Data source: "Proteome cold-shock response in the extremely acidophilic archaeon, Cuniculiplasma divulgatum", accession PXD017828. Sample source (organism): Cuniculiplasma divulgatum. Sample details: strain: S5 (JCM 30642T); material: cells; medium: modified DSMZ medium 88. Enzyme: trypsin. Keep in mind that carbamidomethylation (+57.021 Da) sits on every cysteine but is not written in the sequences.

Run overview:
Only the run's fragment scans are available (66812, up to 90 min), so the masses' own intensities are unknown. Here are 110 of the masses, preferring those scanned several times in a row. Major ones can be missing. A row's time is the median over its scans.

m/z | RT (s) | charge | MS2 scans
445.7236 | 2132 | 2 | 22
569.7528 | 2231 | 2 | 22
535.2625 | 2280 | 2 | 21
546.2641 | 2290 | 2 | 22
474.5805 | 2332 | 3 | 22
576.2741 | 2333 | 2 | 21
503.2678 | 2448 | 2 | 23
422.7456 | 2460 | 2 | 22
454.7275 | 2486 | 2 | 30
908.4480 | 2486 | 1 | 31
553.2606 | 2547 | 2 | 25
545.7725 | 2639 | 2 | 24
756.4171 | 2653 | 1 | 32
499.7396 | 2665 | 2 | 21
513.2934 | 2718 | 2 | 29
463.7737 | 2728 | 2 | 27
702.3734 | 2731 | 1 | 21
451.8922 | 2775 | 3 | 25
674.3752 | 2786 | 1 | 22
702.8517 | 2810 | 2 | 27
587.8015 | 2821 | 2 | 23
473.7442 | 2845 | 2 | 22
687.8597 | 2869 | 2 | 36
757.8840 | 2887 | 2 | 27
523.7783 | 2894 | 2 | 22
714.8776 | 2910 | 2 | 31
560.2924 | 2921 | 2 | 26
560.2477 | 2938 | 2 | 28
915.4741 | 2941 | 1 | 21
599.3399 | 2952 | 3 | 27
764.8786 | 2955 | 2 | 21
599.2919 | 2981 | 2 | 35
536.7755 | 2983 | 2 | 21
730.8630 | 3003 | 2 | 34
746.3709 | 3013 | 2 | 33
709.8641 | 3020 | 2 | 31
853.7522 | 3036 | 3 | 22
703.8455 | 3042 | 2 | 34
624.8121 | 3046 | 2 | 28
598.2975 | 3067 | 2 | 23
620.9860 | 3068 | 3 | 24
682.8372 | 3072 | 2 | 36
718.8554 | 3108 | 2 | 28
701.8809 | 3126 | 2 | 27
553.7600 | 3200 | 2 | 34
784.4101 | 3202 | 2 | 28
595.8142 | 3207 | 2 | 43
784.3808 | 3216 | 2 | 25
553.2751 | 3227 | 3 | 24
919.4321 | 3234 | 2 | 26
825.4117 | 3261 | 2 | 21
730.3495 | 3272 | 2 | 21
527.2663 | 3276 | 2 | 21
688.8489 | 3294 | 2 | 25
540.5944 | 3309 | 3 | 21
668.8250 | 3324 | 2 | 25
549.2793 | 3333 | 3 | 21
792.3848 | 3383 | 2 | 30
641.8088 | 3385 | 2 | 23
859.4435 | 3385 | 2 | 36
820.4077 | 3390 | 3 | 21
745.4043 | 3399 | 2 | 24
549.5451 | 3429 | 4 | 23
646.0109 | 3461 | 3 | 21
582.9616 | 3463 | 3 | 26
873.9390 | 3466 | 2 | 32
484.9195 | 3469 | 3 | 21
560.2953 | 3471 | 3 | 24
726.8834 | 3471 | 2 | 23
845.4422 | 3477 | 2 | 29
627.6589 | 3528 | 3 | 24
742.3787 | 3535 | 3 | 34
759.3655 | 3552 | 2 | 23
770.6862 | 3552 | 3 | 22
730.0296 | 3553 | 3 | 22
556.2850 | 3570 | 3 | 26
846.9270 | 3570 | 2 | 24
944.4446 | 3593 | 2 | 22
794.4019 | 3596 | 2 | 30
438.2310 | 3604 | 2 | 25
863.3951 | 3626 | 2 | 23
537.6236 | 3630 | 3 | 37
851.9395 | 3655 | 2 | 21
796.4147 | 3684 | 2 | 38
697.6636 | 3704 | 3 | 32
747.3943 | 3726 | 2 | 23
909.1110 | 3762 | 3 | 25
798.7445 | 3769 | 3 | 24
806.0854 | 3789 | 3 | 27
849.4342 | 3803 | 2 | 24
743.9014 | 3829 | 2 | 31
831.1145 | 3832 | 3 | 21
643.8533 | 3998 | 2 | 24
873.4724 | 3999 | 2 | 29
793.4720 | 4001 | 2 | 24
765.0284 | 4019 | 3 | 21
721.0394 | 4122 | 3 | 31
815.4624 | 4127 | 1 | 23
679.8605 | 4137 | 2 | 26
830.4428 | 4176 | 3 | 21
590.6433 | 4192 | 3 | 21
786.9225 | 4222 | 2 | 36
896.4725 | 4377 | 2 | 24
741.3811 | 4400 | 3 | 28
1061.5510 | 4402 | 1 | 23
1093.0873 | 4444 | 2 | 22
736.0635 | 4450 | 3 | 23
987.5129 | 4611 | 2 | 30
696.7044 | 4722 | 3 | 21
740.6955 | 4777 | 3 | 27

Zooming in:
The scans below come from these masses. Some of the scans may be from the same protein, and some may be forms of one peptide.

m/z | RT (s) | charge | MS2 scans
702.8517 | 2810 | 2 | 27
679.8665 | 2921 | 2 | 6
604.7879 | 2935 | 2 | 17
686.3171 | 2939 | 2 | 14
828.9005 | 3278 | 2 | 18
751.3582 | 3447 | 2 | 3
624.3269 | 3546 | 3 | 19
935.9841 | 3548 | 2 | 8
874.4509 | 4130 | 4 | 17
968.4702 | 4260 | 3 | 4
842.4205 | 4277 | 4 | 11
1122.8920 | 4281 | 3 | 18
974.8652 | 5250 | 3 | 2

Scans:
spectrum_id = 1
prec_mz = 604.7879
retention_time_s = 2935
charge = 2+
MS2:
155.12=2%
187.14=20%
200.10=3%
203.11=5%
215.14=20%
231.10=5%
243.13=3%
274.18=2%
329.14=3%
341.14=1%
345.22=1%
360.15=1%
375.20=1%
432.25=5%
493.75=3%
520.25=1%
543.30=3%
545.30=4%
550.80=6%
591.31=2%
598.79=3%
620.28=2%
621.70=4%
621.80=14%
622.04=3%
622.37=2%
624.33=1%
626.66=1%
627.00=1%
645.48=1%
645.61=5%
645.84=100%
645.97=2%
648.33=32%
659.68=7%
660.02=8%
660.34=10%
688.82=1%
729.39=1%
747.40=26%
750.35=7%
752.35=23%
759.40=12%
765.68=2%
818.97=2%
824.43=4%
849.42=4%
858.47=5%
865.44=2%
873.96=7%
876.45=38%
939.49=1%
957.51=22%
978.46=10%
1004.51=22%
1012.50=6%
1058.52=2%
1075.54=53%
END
Best match: VMEVTEDMVR - fairly high
Protein: Cystathionine beta-lyase/cystathionine gamma-synthase (CPM_0168, A0A1R4A524)
Ions assigned: [(274.18, "y2"), (360.15, "b3"), (520.25, "y4"), (750.35, "y6"), (849.42, "y7"), (978.46, "y8")]

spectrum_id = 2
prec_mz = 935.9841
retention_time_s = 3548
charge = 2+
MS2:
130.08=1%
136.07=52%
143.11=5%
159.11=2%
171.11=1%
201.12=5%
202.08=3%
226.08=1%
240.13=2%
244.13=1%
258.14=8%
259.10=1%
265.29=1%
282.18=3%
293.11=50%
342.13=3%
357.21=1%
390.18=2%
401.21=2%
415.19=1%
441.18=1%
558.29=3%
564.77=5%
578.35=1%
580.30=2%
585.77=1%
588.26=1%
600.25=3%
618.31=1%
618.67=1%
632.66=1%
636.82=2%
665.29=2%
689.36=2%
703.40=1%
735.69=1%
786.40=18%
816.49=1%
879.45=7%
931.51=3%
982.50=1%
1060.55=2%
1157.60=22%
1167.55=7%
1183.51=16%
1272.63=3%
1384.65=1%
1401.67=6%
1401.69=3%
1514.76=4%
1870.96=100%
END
Best match: LSVGIEDPEDLKEELGK - high
Protein: Cystathionine beta-lyase/cystathionine gamma-synthase (CPM_0168, A0A1R4A524)
Ions assigned: [(201.12, "b2"), (282.18, "b3-H2O"), (357.21, "b4"), (636.82, "y11++"), (703.40, "y6"), (786.40, "y14++"), (816.49, "y7"), (879.45, "y16++"), (931.51, "y8"), (1060.55, "y9"), (1157.60, "y10"), (1272.63, "y11"), (1384.65, "y12-NH3"), (1401.67, "y12"), (1514.76, "y13"), (1870.96, "precursor")]

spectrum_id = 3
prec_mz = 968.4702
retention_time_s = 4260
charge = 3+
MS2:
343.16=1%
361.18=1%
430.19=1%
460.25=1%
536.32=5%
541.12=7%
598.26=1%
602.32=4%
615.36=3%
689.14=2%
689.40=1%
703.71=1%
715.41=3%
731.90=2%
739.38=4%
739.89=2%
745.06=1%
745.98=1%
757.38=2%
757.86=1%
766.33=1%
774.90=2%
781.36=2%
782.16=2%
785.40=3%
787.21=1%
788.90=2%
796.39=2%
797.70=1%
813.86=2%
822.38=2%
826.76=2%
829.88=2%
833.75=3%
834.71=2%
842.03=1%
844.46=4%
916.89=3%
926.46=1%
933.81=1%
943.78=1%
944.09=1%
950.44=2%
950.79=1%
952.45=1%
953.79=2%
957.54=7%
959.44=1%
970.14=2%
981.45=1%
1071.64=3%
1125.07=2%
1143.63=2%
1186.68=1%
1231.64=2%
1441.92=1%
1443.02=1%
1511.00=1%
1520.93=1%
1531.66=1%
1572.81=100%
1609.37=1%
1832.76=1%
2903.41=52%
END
Best match: VIYNDHESELSDEWDPEIYPIIVK - low
Protein: Uncharacterized protein (CPM_0609, A0A1R4A682), if the peptide is right
Ions assigned: [(536.32, "y9++"), (766.33, "b13++"), (916.89, "b15++"), (1071.64, "y9"), (1186.68, "y10"), (1531.66, "b13"), (1832.76, "b15"), (2903.41, "precursor")]

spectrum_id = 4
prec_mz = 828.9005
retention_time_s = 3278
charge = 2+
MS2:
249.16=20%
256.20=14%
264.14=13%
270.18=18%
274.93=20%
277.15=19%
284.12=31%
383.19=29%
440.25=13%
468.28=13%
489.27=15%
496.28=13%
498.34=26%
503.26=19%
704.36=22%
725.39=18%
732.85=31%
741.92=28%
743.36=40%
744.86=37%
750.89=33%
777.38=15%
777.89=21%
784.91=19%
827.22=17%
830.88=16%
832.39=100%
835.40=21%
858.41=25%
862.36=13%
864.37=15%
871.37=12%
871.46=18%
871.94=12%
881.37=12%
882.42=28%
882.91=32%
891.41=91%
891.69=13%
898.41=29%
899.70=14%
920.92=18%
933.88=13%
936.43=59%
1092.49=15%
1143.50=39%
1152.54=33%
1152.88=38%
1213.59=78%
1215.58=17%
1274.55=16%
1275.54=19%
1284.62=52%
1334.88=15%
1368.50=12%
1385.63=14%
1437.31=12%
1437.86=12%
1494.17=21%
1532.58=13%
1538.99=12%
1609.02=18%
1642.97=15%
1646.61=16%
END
Best match: VAVIMGSQSDYEVMK - fairly high
Protein: N5-carboxyaminoimidazole ribonucleotide mutase (purE, A0A1R4A5X0)
Ions assigned: [(270.18, "b3"), (871.37, "y7"), (1143.50, "y10"), (1274.55, "y11")]

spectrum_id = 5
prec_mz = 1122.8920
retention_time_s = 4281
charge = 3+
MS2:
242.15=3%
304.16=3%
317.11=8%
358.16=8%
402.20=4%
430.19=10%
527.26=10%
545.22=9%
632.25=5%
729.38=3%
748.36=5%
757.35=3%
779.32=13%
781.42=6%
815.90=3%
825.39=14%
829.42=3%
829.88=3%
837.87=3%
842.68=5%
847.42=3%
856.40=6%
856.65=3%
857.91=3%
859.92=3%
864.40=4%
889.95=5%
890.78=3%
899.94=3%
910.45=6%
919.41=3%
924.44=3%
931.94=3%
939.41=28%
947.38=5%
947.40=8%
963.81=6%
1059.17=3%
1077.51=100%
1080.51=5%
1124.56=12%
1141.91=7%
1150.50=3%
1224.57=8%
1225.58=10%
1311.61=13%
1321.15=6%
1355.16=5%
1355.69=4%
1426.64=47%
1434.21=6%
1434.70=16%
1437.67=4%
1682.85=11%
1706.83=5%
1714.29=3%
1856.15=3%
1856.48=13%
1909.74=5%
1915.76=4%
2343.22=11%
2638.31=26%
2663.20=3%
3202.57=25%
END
Best match: GLESISAAPSLGGVESLATLPIDTSHGSVSQDDR - low
Protein: Cystathionine beta-lyase/cystathionine gamma-synthase (CPM_0168, A0A1R4A524), if the peptide is right
Ions assigned: [(729.38, "b8"), (757.35, "y14++"), (864.40, "y16++"), (899.94, "y17++"), (1355.16, "y27++"), (1434.21, "y29++"), (1434.70, "y29++ isotope"), (2638.31, "y26")]

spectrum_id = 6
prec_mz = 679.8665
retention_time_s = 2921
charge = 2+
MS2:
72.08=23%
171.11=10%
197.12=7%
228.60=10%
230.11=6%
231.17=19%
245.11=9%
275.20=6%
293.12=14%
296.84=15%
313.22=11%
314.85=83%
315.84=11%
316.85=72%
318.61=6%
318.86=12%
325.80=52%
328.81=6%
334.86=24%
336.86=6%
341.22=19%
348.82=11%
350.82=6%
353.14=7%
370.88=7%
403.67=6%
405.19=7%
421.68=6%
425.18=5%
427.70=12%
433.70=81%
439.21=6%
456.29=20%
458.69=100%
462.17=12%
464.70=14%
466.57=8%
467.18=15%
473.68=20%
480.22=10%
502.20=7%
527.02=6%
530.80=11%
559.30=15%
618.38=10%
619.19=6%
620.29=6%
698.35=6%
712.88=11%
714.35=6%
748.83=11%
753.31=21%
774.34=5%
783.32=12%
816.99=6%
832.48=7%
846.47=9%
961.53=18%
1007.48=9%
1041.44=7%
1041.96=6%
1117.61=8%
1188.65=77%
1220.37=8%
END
Best match: none found

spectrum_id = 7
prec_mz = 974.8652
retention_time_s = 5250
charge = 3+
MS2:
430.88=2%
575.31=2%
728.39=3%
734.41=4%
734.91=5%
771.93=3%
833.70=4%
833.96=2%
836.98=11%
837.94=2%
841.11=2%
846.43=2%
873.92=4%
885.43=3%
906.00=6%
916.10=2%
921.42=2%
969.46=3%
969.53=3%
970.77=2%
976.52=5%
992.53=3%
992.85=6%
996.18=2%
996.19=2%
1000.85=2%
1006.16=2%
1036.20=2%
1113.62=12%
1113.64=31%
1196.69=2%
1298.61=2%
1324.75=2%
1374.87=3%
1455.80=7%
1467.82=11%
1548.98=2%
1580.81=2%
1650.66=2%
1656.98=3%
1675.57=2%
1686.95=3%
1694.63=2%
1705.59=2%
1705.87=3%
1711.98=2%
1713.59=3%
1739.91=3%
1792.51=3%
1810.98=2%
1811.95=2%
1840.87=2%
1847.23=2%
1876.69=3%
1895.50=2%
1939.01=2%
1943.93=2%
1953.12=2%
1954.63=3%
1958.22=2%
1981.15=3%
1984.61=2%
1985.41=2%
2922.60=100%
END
Best match: ALNGIDSLLSIVQMPSGIPVATVAINNSK - low
Protein: N5-carboxyaminoimidazole ribonucleotide mutase (purE, A0A1R4A5X0), if the peptide is right
Ions assigned: [(575.31, "y5"), (728.39, "y7-NH3"), (734.41, "y15++"), (734.91, "y15++ isotope"), (1113.62, "y11"), (1196.69, "b12"), (1324.75, "b13"), (1455.80, "b14"), (1467.82, "y15"), (2922.60, "precursor")]

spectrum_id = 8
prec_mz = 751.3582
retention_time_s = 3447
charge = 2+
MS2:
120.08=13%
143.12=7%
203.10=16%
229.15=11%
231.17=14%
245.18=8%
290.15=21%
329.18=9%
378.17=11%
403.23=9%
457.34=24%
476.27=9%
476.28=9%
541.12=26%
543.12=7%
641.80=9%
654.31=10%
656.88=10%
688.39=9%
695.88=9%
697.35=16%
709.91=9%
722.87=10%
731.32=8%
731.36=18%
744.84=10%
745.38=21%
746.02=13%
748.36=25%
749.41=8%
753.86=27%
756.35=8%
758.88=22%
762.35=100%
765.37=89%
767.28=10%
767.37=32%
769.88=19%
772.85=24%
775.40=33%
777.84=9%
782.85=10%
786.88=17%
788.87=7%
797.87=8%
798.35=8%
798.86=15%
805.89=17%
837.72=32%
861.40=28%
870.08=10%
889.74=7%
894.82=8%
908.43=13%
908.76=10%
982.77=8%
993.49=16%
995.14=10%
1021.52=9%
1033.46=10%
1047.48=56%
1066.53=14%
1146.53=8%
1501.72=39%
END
Best match: YDVIYTESITNPS - low
Protein: Cystathionine beta-lyase/cystathionine gamma-synthase (CPM_0168, A0A1R4A524), if the peptide is right
Ions assigned: [(203.10, "y2"), (378.17, "b3"), (654.31, "b5"), (1066.53, "b9-H2O")]

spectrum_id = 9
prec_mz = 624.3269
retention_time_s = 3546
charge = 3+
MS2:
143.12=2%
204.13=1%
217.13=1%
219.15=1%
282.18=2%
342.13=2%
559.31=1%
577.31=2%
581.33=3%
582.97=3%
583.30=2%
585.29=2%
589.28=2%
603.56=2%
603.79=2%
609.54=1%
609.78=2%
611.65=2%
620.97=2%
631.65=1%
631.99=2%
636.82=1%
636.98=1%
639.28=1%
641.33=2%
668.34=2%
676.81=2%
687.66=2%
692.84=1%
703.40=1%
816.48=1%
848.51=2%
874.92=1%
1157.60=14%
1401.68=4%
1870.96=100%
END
Same neutral mass as scan 2, at another charge and at about the same time. Shared peaks include that scan's y6, y7, y10, y11++ and y12.
Best match: LSVGIEDPEDLKEELGK - fairly high
Protein: Cystathionine beta-lyase/cystathionine gamma-synthase (CPM_0168, A0A1R4A524)
Ions assigned: [(282.18, "b3-H2O"), (581.33, "b6-H2O"), (636.82, "y11++"), (703.40, "y6"), (816.48, "y7"), (1157.60, "y10"), (1401.68, "y12"), (1870.96, "precursor")]

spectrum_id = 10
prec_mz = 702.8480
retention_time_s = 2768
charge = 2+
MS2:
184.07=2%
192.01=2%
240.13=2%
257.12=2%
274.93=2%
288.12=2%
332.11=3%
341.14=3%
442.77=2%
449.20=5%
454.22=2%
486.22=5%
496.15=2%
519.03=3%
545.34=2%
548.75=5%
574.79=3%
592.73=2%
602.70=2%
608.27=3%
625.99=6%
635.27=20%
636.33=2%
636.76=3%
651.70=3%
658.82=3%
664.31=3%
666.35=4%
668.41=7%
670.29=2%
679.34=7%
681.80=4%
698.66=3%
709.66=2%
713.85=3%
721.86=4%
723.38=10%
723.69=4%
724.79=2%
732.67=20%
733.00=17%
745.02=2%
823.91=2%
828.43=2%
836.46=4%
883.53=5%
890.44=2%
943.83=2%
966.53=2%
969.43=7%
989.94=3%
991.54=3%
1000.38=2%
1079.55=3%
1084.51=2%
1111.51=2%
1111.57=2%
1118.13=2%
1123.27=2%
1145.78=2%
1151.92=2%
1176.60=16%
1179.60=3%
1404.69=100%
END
Best match: NNPDQIISYQGR - fairly high
Protein: Acyl-CoA synthetase (AMP-forming)/AMP-acid ligase II (CPM_0102, A0A1N5S995)
Ions assigned: [(664.31, "b6-H2O"), (723.38, "y6"), (836.46, "y7"), (1079.55, "y9"), (1176.60, "y10"), (1404.69, "precursor")]

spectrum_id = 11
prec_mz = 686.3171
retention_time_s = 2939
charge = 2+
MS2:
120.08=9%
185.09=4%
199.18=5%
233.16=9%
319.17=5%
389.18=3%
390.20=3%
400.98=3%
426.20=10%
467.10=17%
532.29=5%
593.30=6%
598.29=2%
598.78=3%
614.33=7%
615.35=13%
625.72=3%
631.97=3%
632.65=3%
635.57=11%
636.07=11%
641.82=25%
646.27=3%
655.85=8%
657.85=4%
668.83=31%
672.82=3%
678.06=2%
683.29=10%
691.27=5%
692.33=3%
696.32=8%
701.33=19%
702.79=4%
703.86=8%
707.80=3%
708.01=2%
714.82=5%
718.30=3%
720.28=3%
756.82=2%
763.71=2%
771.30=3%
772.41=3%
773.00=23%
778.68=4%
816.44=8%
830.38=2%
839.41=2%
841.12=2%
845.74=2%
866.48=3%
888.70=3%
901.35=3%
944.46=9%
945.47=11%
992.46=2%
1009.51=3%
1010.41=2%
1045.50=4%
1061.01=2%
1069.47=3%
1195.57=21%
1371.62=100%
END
Best match: DPNTGDSFIYSR - fairly high
Protein: Cystathionine beta-lyase/cystathionine gamma-synthase (CPM_0168, A0A1R4A524)
Ions assigned: [(120.08, "immonium F"), (772.41, "y6"), (944.46, "y8"), (1045.50, "y9"), (1371.62, "precursor")]

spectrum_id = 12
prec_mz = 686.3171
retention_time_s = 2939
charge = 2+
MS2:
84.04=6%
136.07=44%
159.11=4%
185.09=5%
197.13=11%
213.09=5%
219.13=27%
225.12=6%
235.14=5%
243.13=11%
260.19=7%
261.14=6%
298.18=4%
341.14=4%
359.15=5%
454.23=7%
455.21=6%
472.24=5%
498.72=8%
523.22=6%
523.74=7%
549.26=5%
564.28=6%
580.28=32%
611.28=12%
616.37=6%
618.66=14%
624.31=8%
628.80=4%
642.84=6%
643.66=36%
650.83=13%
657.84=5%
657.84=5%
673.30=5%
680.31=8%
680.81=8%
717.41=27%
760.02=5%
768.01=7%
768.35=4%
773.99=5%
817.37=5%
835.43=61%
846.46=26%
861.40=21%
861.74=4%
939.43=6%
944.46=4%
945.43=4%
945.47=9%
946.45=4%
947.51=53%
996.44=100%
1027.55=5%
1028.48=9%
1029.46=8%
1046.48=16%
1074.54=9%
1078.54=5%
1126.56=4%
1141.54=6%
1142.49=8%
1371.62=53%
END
Best match: DPNTGDSFIYSR - fairly high
Protein: Cystathionine beta-lyase/cystathionine gamma-synthase (CPM_0168, A0A1R4A524)
Ions assigned: [(136.07, "immonium Y"), (185.09, "a2"), (213.09, "b2"), (580.28, "y10++"), (628.80, "y11++"), (944.46, "y8"), (1028.48, "y9-NH3"), (1141.54, "y10-H2O"), (1142.49, "y10-NH3"), (1371.62, "precursor")]

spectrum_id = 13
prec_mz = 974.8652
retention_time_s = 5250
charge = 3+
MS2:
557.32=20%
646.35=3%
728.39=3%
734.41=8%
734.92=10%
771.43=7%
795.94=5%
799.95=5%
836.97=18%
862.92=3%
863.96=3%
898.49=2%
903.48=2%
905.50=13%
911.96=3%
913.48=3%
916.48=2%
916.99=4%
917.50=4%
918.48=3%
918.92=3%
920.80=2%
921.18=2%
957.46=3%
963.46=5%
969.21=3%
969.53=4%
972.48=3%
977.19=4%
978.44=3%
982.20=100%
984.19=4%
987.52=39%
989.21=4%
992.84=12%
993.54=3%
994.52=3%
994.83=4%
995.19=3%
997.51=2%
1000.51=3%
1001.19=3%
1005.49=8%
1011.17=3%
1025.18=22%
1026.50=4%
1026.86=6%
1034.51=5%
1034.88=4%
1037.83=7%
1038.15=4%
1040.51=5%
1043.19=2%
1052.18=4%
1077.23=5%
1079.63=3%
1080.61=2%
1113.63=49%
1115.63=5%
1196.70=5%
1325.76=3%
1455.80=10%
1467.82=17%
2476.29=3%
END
Best match: ALNGIDSLLSIVQMPSGIPVATVAINNSK - low
Protein: N5-carboxyaminoimidazole ribonucleotide mutase (purE, A0A1R4A5X0), if the peptide is right
Ions assigned: [(557.32, "y11++"), (646.35, "y6"), (728.39, "y7-NH3"), (734.41, "y15++"), (863.96, "y17++"), (913.48, "y18++"), (917.50, "y9"), (969.21, "precursor-NH3+++"), (1079.63, "b11-H2O"), (1080.61, "b11-NH3"), (1113.63, "y11"), (1196.70, "b12"), (1455.80, "b14"), (1467.82, "y15")]

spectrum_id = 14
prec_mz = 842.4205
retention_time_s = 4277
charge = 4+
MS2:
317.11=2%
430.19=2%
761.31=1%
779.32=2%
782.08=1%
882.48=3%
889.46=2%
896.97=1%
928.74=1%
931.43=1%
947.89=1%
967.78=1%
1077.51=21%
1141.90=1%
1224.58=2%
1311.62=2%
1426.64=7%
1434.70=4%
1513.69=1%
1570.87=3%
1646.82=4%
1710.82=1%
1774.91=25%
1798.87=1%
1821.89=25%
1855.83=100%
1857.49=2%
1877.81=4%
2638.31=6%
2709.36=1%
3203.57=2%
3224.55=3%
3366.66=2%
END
Best match: GLESISAAPSLGGVESLATLPIDTSHGSVSQDDR - low
Protein: Cystathionine beta-lyase/cystathionine gamma-synthase (CPM_0168, A0A1R4A524), if the peptide is right
Ions assigned: [(1513.69, "y14"), (1646.82, "y33-NH3++"), (1710.82, "y16-NH3"), (1798.87, "y17"), (2638.31, "y26"), (2709.36, "y27"), (3366.66, "precursor")]

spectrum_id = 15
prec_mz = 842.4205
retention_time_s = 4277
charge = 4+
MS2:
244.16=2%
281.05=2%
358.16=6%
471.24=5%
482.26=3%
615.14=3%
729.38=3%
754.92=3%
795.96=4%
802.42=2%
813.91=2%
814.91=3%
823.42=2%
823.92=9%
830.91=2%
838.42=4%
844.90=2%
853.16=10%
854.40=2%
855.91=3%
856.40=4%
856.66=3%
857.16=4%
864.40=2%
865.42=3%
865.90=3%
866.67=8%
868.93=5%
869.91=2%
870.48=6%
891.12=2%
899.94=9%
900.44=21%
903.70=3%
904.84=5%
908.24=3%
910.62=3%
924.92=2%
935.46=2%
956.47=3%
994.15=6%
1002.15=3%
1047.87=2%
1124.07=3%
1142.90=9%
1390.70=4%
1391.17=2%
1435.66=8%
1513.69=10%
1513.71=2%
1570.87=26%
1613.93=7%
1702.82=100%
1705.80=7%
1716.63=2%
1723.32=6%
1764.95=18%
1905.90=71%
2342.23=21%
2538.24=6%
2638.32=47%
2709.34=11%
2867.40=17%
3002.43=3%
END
Best match: GLESISAAPSLGGVESLATLPIDTSHGSVSQDDR - fairly high
Protein: Cystathionine beta-lyase/cystathionine gamma-synthase (CPM_0168, A0A1R4A524)
Ions assigned: [(482.26, "b5-H2O"), (729.38, "b8"), (855.91, "y16-NH3++"), (864.40, "y16++"), (899.94, "y17++"), (956.47, "y18++"), (994.15, "y30+++"), (1390.70, "y28++"), (1513.69, "y14"), (2638.32, "y26"), (2709.34, "y27"), (2867.40, "y29")]

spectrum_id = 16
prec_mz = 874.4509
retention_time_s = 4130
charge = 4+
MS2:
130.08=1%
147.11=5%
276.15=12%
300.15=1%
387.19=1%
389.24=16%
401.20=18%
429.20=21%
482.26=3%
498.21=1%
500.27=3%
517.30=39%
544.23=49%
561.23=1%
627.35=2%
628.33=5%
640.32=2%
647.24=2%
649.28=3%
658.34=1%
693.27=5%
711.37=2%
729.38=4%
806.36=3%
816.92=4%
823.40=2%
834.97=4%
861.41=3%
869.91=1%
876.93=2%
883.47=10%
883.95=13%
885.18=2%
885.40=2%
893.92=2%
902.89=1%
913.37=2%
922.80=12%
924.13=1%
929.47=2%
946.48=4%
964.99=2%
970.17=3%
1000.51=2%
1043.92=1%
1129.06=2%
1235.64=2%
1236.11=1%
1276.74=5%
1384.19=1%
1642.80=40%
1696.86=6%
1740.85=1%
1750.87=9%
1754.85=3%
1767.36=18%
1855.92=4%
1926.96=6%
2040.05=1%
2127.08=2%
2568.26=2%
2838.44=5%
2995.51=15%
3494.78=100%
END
Best match: GLESISAAPSLGGVESLATLPIDTSHGSVSQDDRK - fairly high
Protein: Cystathionine beta-lyase/cystathionine gamma-synthase (CPM_0168, A0A1R4A524)
Ions assigned: [(147.11, "y1"), (300.15, "b3"), (387.19, "b4"), (482.26, "b5-H2O"), (500.27, "b5"), (640.32, "b7-H2O"), (658.34, "b7"), (711.37, "b8-H2O"), (729.38, "b8"), (922.80, "y27+++"), (946.48, "y28+++"), (970.17, "y29+++"), (1754.85, "y16"), (1855.92, "y17"), (1926.96, "y18"), (2040.05, "y19"), (2127.08, "y20"), (2995.51, "y30")]

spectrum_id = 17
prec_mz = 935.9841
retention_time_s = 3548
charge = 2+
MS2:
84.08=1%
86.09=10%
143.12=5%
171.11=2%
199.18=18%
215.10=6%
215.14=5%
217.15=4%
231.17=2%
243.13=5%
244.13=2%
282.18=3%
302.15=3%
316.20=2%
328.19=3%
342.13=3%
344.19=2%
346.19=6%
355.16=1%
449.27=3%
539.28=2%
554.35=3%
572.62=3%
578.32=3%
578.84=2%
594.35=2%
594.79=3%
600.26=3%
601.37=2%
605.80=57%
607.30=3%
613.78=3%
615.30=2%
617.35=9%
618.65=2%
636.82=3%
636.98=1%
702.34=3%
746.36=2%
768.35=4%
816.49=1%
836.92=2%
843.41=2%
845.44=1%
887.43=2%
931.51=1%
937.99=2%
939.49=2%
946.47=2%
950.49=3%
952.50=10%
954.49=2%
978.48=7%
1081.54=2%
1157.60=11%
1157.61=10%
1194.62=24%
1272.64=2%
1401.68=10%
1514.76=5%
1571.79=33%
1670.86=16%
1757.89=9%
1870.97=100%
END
The same precursor as scan 2 and at about the same time. The peaks in common include scan 2's y7, y8, y10, y11, y11++, y12 and y13.
Best match: LSVGIEDPEDLKEELGK - high
Protein: Cystathionine beta-lyase/cystathionine gamma-synthase (CPM_0168, A0A1R4A524)
Ions assigned: [(282.18, "b3-H2O"), (342.13, "internal EDP"), (636.82, "y11++"), (816.49, "y7"), (931.51, "y8"), (1157.60, "y10"), (1272.64, "y11"), (1401.68, "y12"), (1514.76, "y13"), (1571.79, "y14"), (1670.86, "y15"), (1757.89, "y16"), (1870.97, "precursor")]

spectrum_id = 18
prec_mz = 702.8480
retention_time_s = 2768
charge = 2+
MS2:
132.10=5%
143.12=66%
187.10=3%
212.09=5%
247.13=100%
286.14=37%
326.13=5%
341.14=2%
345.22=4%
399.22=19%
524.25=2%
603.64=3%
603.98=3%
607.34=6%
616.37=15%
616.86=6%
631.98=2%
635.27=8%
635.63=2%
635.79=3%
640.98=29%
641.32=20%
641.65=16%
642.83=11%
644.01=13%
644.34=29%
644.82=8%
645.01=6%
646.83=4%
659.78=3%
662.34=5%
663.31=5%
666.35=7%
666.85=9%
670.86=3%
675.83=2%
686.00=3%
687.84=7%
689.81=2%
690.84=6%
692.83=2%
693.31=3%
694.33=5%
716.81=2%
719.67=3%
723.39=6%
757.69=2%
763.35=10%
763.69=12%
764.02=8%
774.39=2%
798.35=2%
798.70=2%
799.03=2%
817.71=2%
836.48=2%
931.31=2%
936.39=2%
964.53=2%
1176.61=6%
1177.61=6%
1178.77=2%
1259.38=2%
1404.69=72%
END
Best match: NNPDQIISYQGR - fairly high
Protein: Acyl-CoA synthetase (AMP-forming)/AMP-acid ligase II (CPM_0102, A0A1N5S995)
Ions assigned: [(694.33, "precursor-NH3++"), (723.39, "y6"), (964.53, "y8"), (1176.61, "y10"), (1177.61, "y10 isotope"), (1404.69, "precursor")]

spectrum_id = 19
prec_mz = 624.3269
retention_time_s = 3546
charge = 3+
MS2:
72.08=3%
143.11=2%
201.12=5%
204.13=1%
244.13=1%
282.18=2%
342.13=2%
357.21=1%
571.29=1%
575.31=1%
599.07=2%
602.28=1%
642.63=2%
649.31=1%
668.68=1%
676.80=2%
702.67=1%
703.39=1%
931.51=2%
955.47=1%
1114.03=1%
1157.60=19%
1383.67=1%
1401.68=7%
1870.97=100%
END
Same precursor as scan 9 and at about the same time. Recurring here: that scan's y6, y10 and y12.
Best match: LSVGIEDPEDLKEELGK - fairly high
Protein: Cystathionine beta-lyase/cystathionine gamma-synthase (CPM_0168, A0A1R4A524)
Ions assigned: [(201.12, "b2"), (282.18, "b3-H2O"), (357.21, "b4"), (575.31, "y5"), (703.39, "y6"), (931.51, "y8"), (1157.60, "y10"), (1383.67, "y12-H2O"), (1401.68, "y12"), (1870.97, "precursor")]

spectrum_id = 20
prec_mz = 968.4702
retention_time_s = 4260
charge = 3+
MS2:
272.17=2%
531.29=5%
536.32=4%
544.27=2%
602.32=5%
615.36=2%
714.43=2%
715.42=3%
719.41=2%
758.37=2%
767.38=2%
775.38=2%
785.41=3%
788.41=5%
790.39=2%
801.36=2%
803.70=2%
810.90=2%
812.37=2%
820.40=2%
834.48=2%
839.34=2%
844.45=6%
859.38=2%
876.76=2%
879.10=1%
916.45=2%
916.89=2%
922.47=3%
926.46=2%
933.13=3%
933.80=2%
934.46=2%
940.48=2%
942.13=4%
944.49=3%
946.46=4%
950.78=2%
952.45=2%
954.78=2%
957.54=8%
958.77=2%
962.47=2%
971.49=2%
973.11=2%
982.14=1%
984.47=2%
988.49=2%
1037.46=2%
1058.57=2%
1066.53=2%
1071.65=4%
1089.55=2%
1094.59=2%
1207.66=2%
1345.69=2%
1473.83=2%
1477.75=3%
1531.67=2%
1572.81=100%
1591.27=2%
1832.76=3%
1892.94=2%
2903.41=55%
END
Best match: VIYNDHESELSDEWDPEIYPIIVK - low
Protein: Uncharacterized protein (CPM_0609, A0A1R4A682), if the peptide is right
Ions assigned: [(536.32, "y9++"), (859.38, "b14++"), (916.89, "b15++"), (962.47, "precursor-H2O+++"), (1071.65, "y9"), (1531.67, "b13"), (1832.76, "b15"), (2903.41, "precursor")]

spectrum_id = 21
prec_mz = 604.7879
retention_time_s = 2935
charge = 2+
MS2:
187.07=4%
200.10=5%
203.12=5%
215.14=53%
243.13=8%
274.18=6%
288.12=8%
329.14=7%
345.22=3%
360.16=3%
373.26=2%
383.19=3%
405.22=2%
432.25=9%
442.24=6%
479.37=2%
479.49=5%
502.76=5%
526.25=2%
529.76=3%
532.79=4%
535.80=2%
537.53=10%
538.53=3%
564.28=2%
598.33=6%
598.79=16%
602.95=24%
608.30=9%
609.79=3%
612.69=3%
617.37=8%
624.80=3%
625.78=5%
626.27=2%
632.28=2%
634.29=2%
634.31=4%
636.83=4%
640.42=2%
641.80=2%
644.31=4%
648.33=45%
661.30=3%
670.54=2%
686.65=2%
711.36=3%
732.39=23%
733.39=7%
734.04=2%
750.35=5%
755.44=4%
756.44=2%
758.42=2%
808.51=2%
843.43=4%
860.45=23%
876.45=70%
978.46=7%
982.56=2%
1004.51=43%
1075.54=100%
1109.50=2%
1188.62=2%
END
Same precursor as scan 1 and at about the same time. The peaks in common include scan 1's b3, y2, y6 and y8.
Best match: VMEVTEDMVR - fairly high
Protein: Cystathionine beta-lyase/cystathionine gamma-synthase (CPM_0168, A0A1R4A524)
Ions assigned: [(203.12, "a2"), (274.18, "y2"), (360.16, "b3"), (632.28, "y5-NH3"), (750.35, "y6"), (978.46, "y8"), (1109.50, "y9")]

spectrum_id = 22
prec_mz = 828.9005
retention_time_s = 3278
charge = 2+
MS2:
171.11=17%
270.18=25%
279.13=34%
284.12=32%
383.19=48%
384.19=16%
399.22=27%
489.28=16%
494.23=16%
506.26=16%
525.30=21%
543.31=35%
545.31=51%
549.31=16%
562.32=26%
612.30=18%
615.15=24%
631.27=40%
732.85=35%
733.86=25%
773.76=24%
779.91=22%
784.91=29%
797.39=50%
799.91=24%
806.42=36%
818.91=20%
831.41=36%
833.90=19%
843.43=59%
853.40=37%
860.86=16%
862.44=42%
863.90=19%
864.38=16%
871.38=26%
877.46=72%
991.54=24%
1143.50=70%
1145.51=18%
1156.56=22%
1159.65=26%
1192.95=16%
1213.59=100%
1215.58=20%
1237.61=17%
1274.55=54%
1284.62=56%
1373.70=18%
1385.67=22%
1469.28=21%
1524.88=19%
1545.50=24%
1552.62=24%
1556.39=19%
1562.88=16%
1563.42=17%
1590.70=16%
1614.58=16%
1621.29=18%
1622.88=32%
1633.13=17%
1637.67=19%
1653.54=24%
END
The same precursor as scan 4 and at about the same time. Shared peaks include that scan's b3, y7, y10 and y11.
Best match: VAVIMGSQSDYEVMK - fairly high
Protein: N5-carboxyaminoimidazole ribonucleotide mutase (purE, A0A1R4A5X0)
Ions assigned: [(171.11, "b2"), (270.18, "b3"), (506.26, "y4"), (871.38, "y7"), (1143.50, "y10"), (1274.55, "y11")]

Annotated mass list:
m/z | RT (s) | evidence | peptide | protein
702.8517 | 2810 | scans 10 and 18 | NNPDQIISYQGR | Acyl-CoA synthetase (AMP-forming)/AMP-acid ligase II (A0A1N5S995)
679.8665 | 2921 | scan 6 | no label | -
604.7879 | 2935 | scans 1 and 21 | VMEVTEDMVR | Cystathionine beta-lyase/cystathionine gamma-synthase (A0A1R4A524)
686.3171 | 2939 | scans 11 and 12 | DPNTGDSFIYSR | Cystathionine beta-lyase/cystathionine gamma-synthase (A0A1R4A524)
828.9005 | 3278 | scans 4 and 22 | VAVIMGSQSDYEVMK | purE
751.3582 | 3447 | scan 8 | YDVIYTESITNPS (only a guess) | Cystathionine beta-lyase/cystathionine gamma-synthase (A0A1R4A524), if the peptide is right
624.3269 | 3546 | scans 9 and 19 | LSVGIEDPEDLKEELGK | Cystathionine beta-lyase/cystathionine gamma-synthase (A0A1R4A524)
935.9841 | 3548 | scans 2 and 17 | LSVGIEDPEDLKEELGK | Cystathionine beta-lyase/cystathionine gamma-synthase (A0A1R4A524)
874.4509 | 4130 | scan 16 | GLESISAAPSLGGVESLATLPIDTSHGSVSQDDRK | Cystathionine beta-lyase/cystathionine gamma-synthase (A0A1R4A524)
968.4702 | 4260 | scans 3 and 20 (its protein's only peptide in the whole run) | VIYNDHESELSDEWDPEIYPIIVK (uncertain) | Uncharacterized protein (A0A1R4A682), if the peptide is right (rests on one peptide)
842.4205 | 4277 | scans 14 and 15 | GLESISAAPSLGGVESLATLPIDTSHGSVSQDDR | Cystathionine beta-lyase/cystathionine gamma-synthase (A0A1R4A524)
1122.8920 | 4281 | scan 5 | GLESISAAPSLGGVESLATLPIDTSHGSVSQDDR (uncertain) | Cystathionine beta-lyase/cystathionine gamma-synthase (A0A1R4A524), if the peptide is right
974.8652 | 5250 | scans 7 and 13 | ALNGIDSLLSIVQMPSGIPVATVAINNSK (uncertain) | purE, if the peptide is right

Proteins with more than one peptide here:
- Scans 1, 2, 9, 11, 12, 15, 16, 17, 19 and 21: 5 peptides of Cystathionine beta-lyase/cystathionine gamma-synthase (CPM_0168, A0A1R4A524). These scans cover residues 46-57 and 323-384 of its 390 residues. Scans 5, 8 and 14 may belong here too.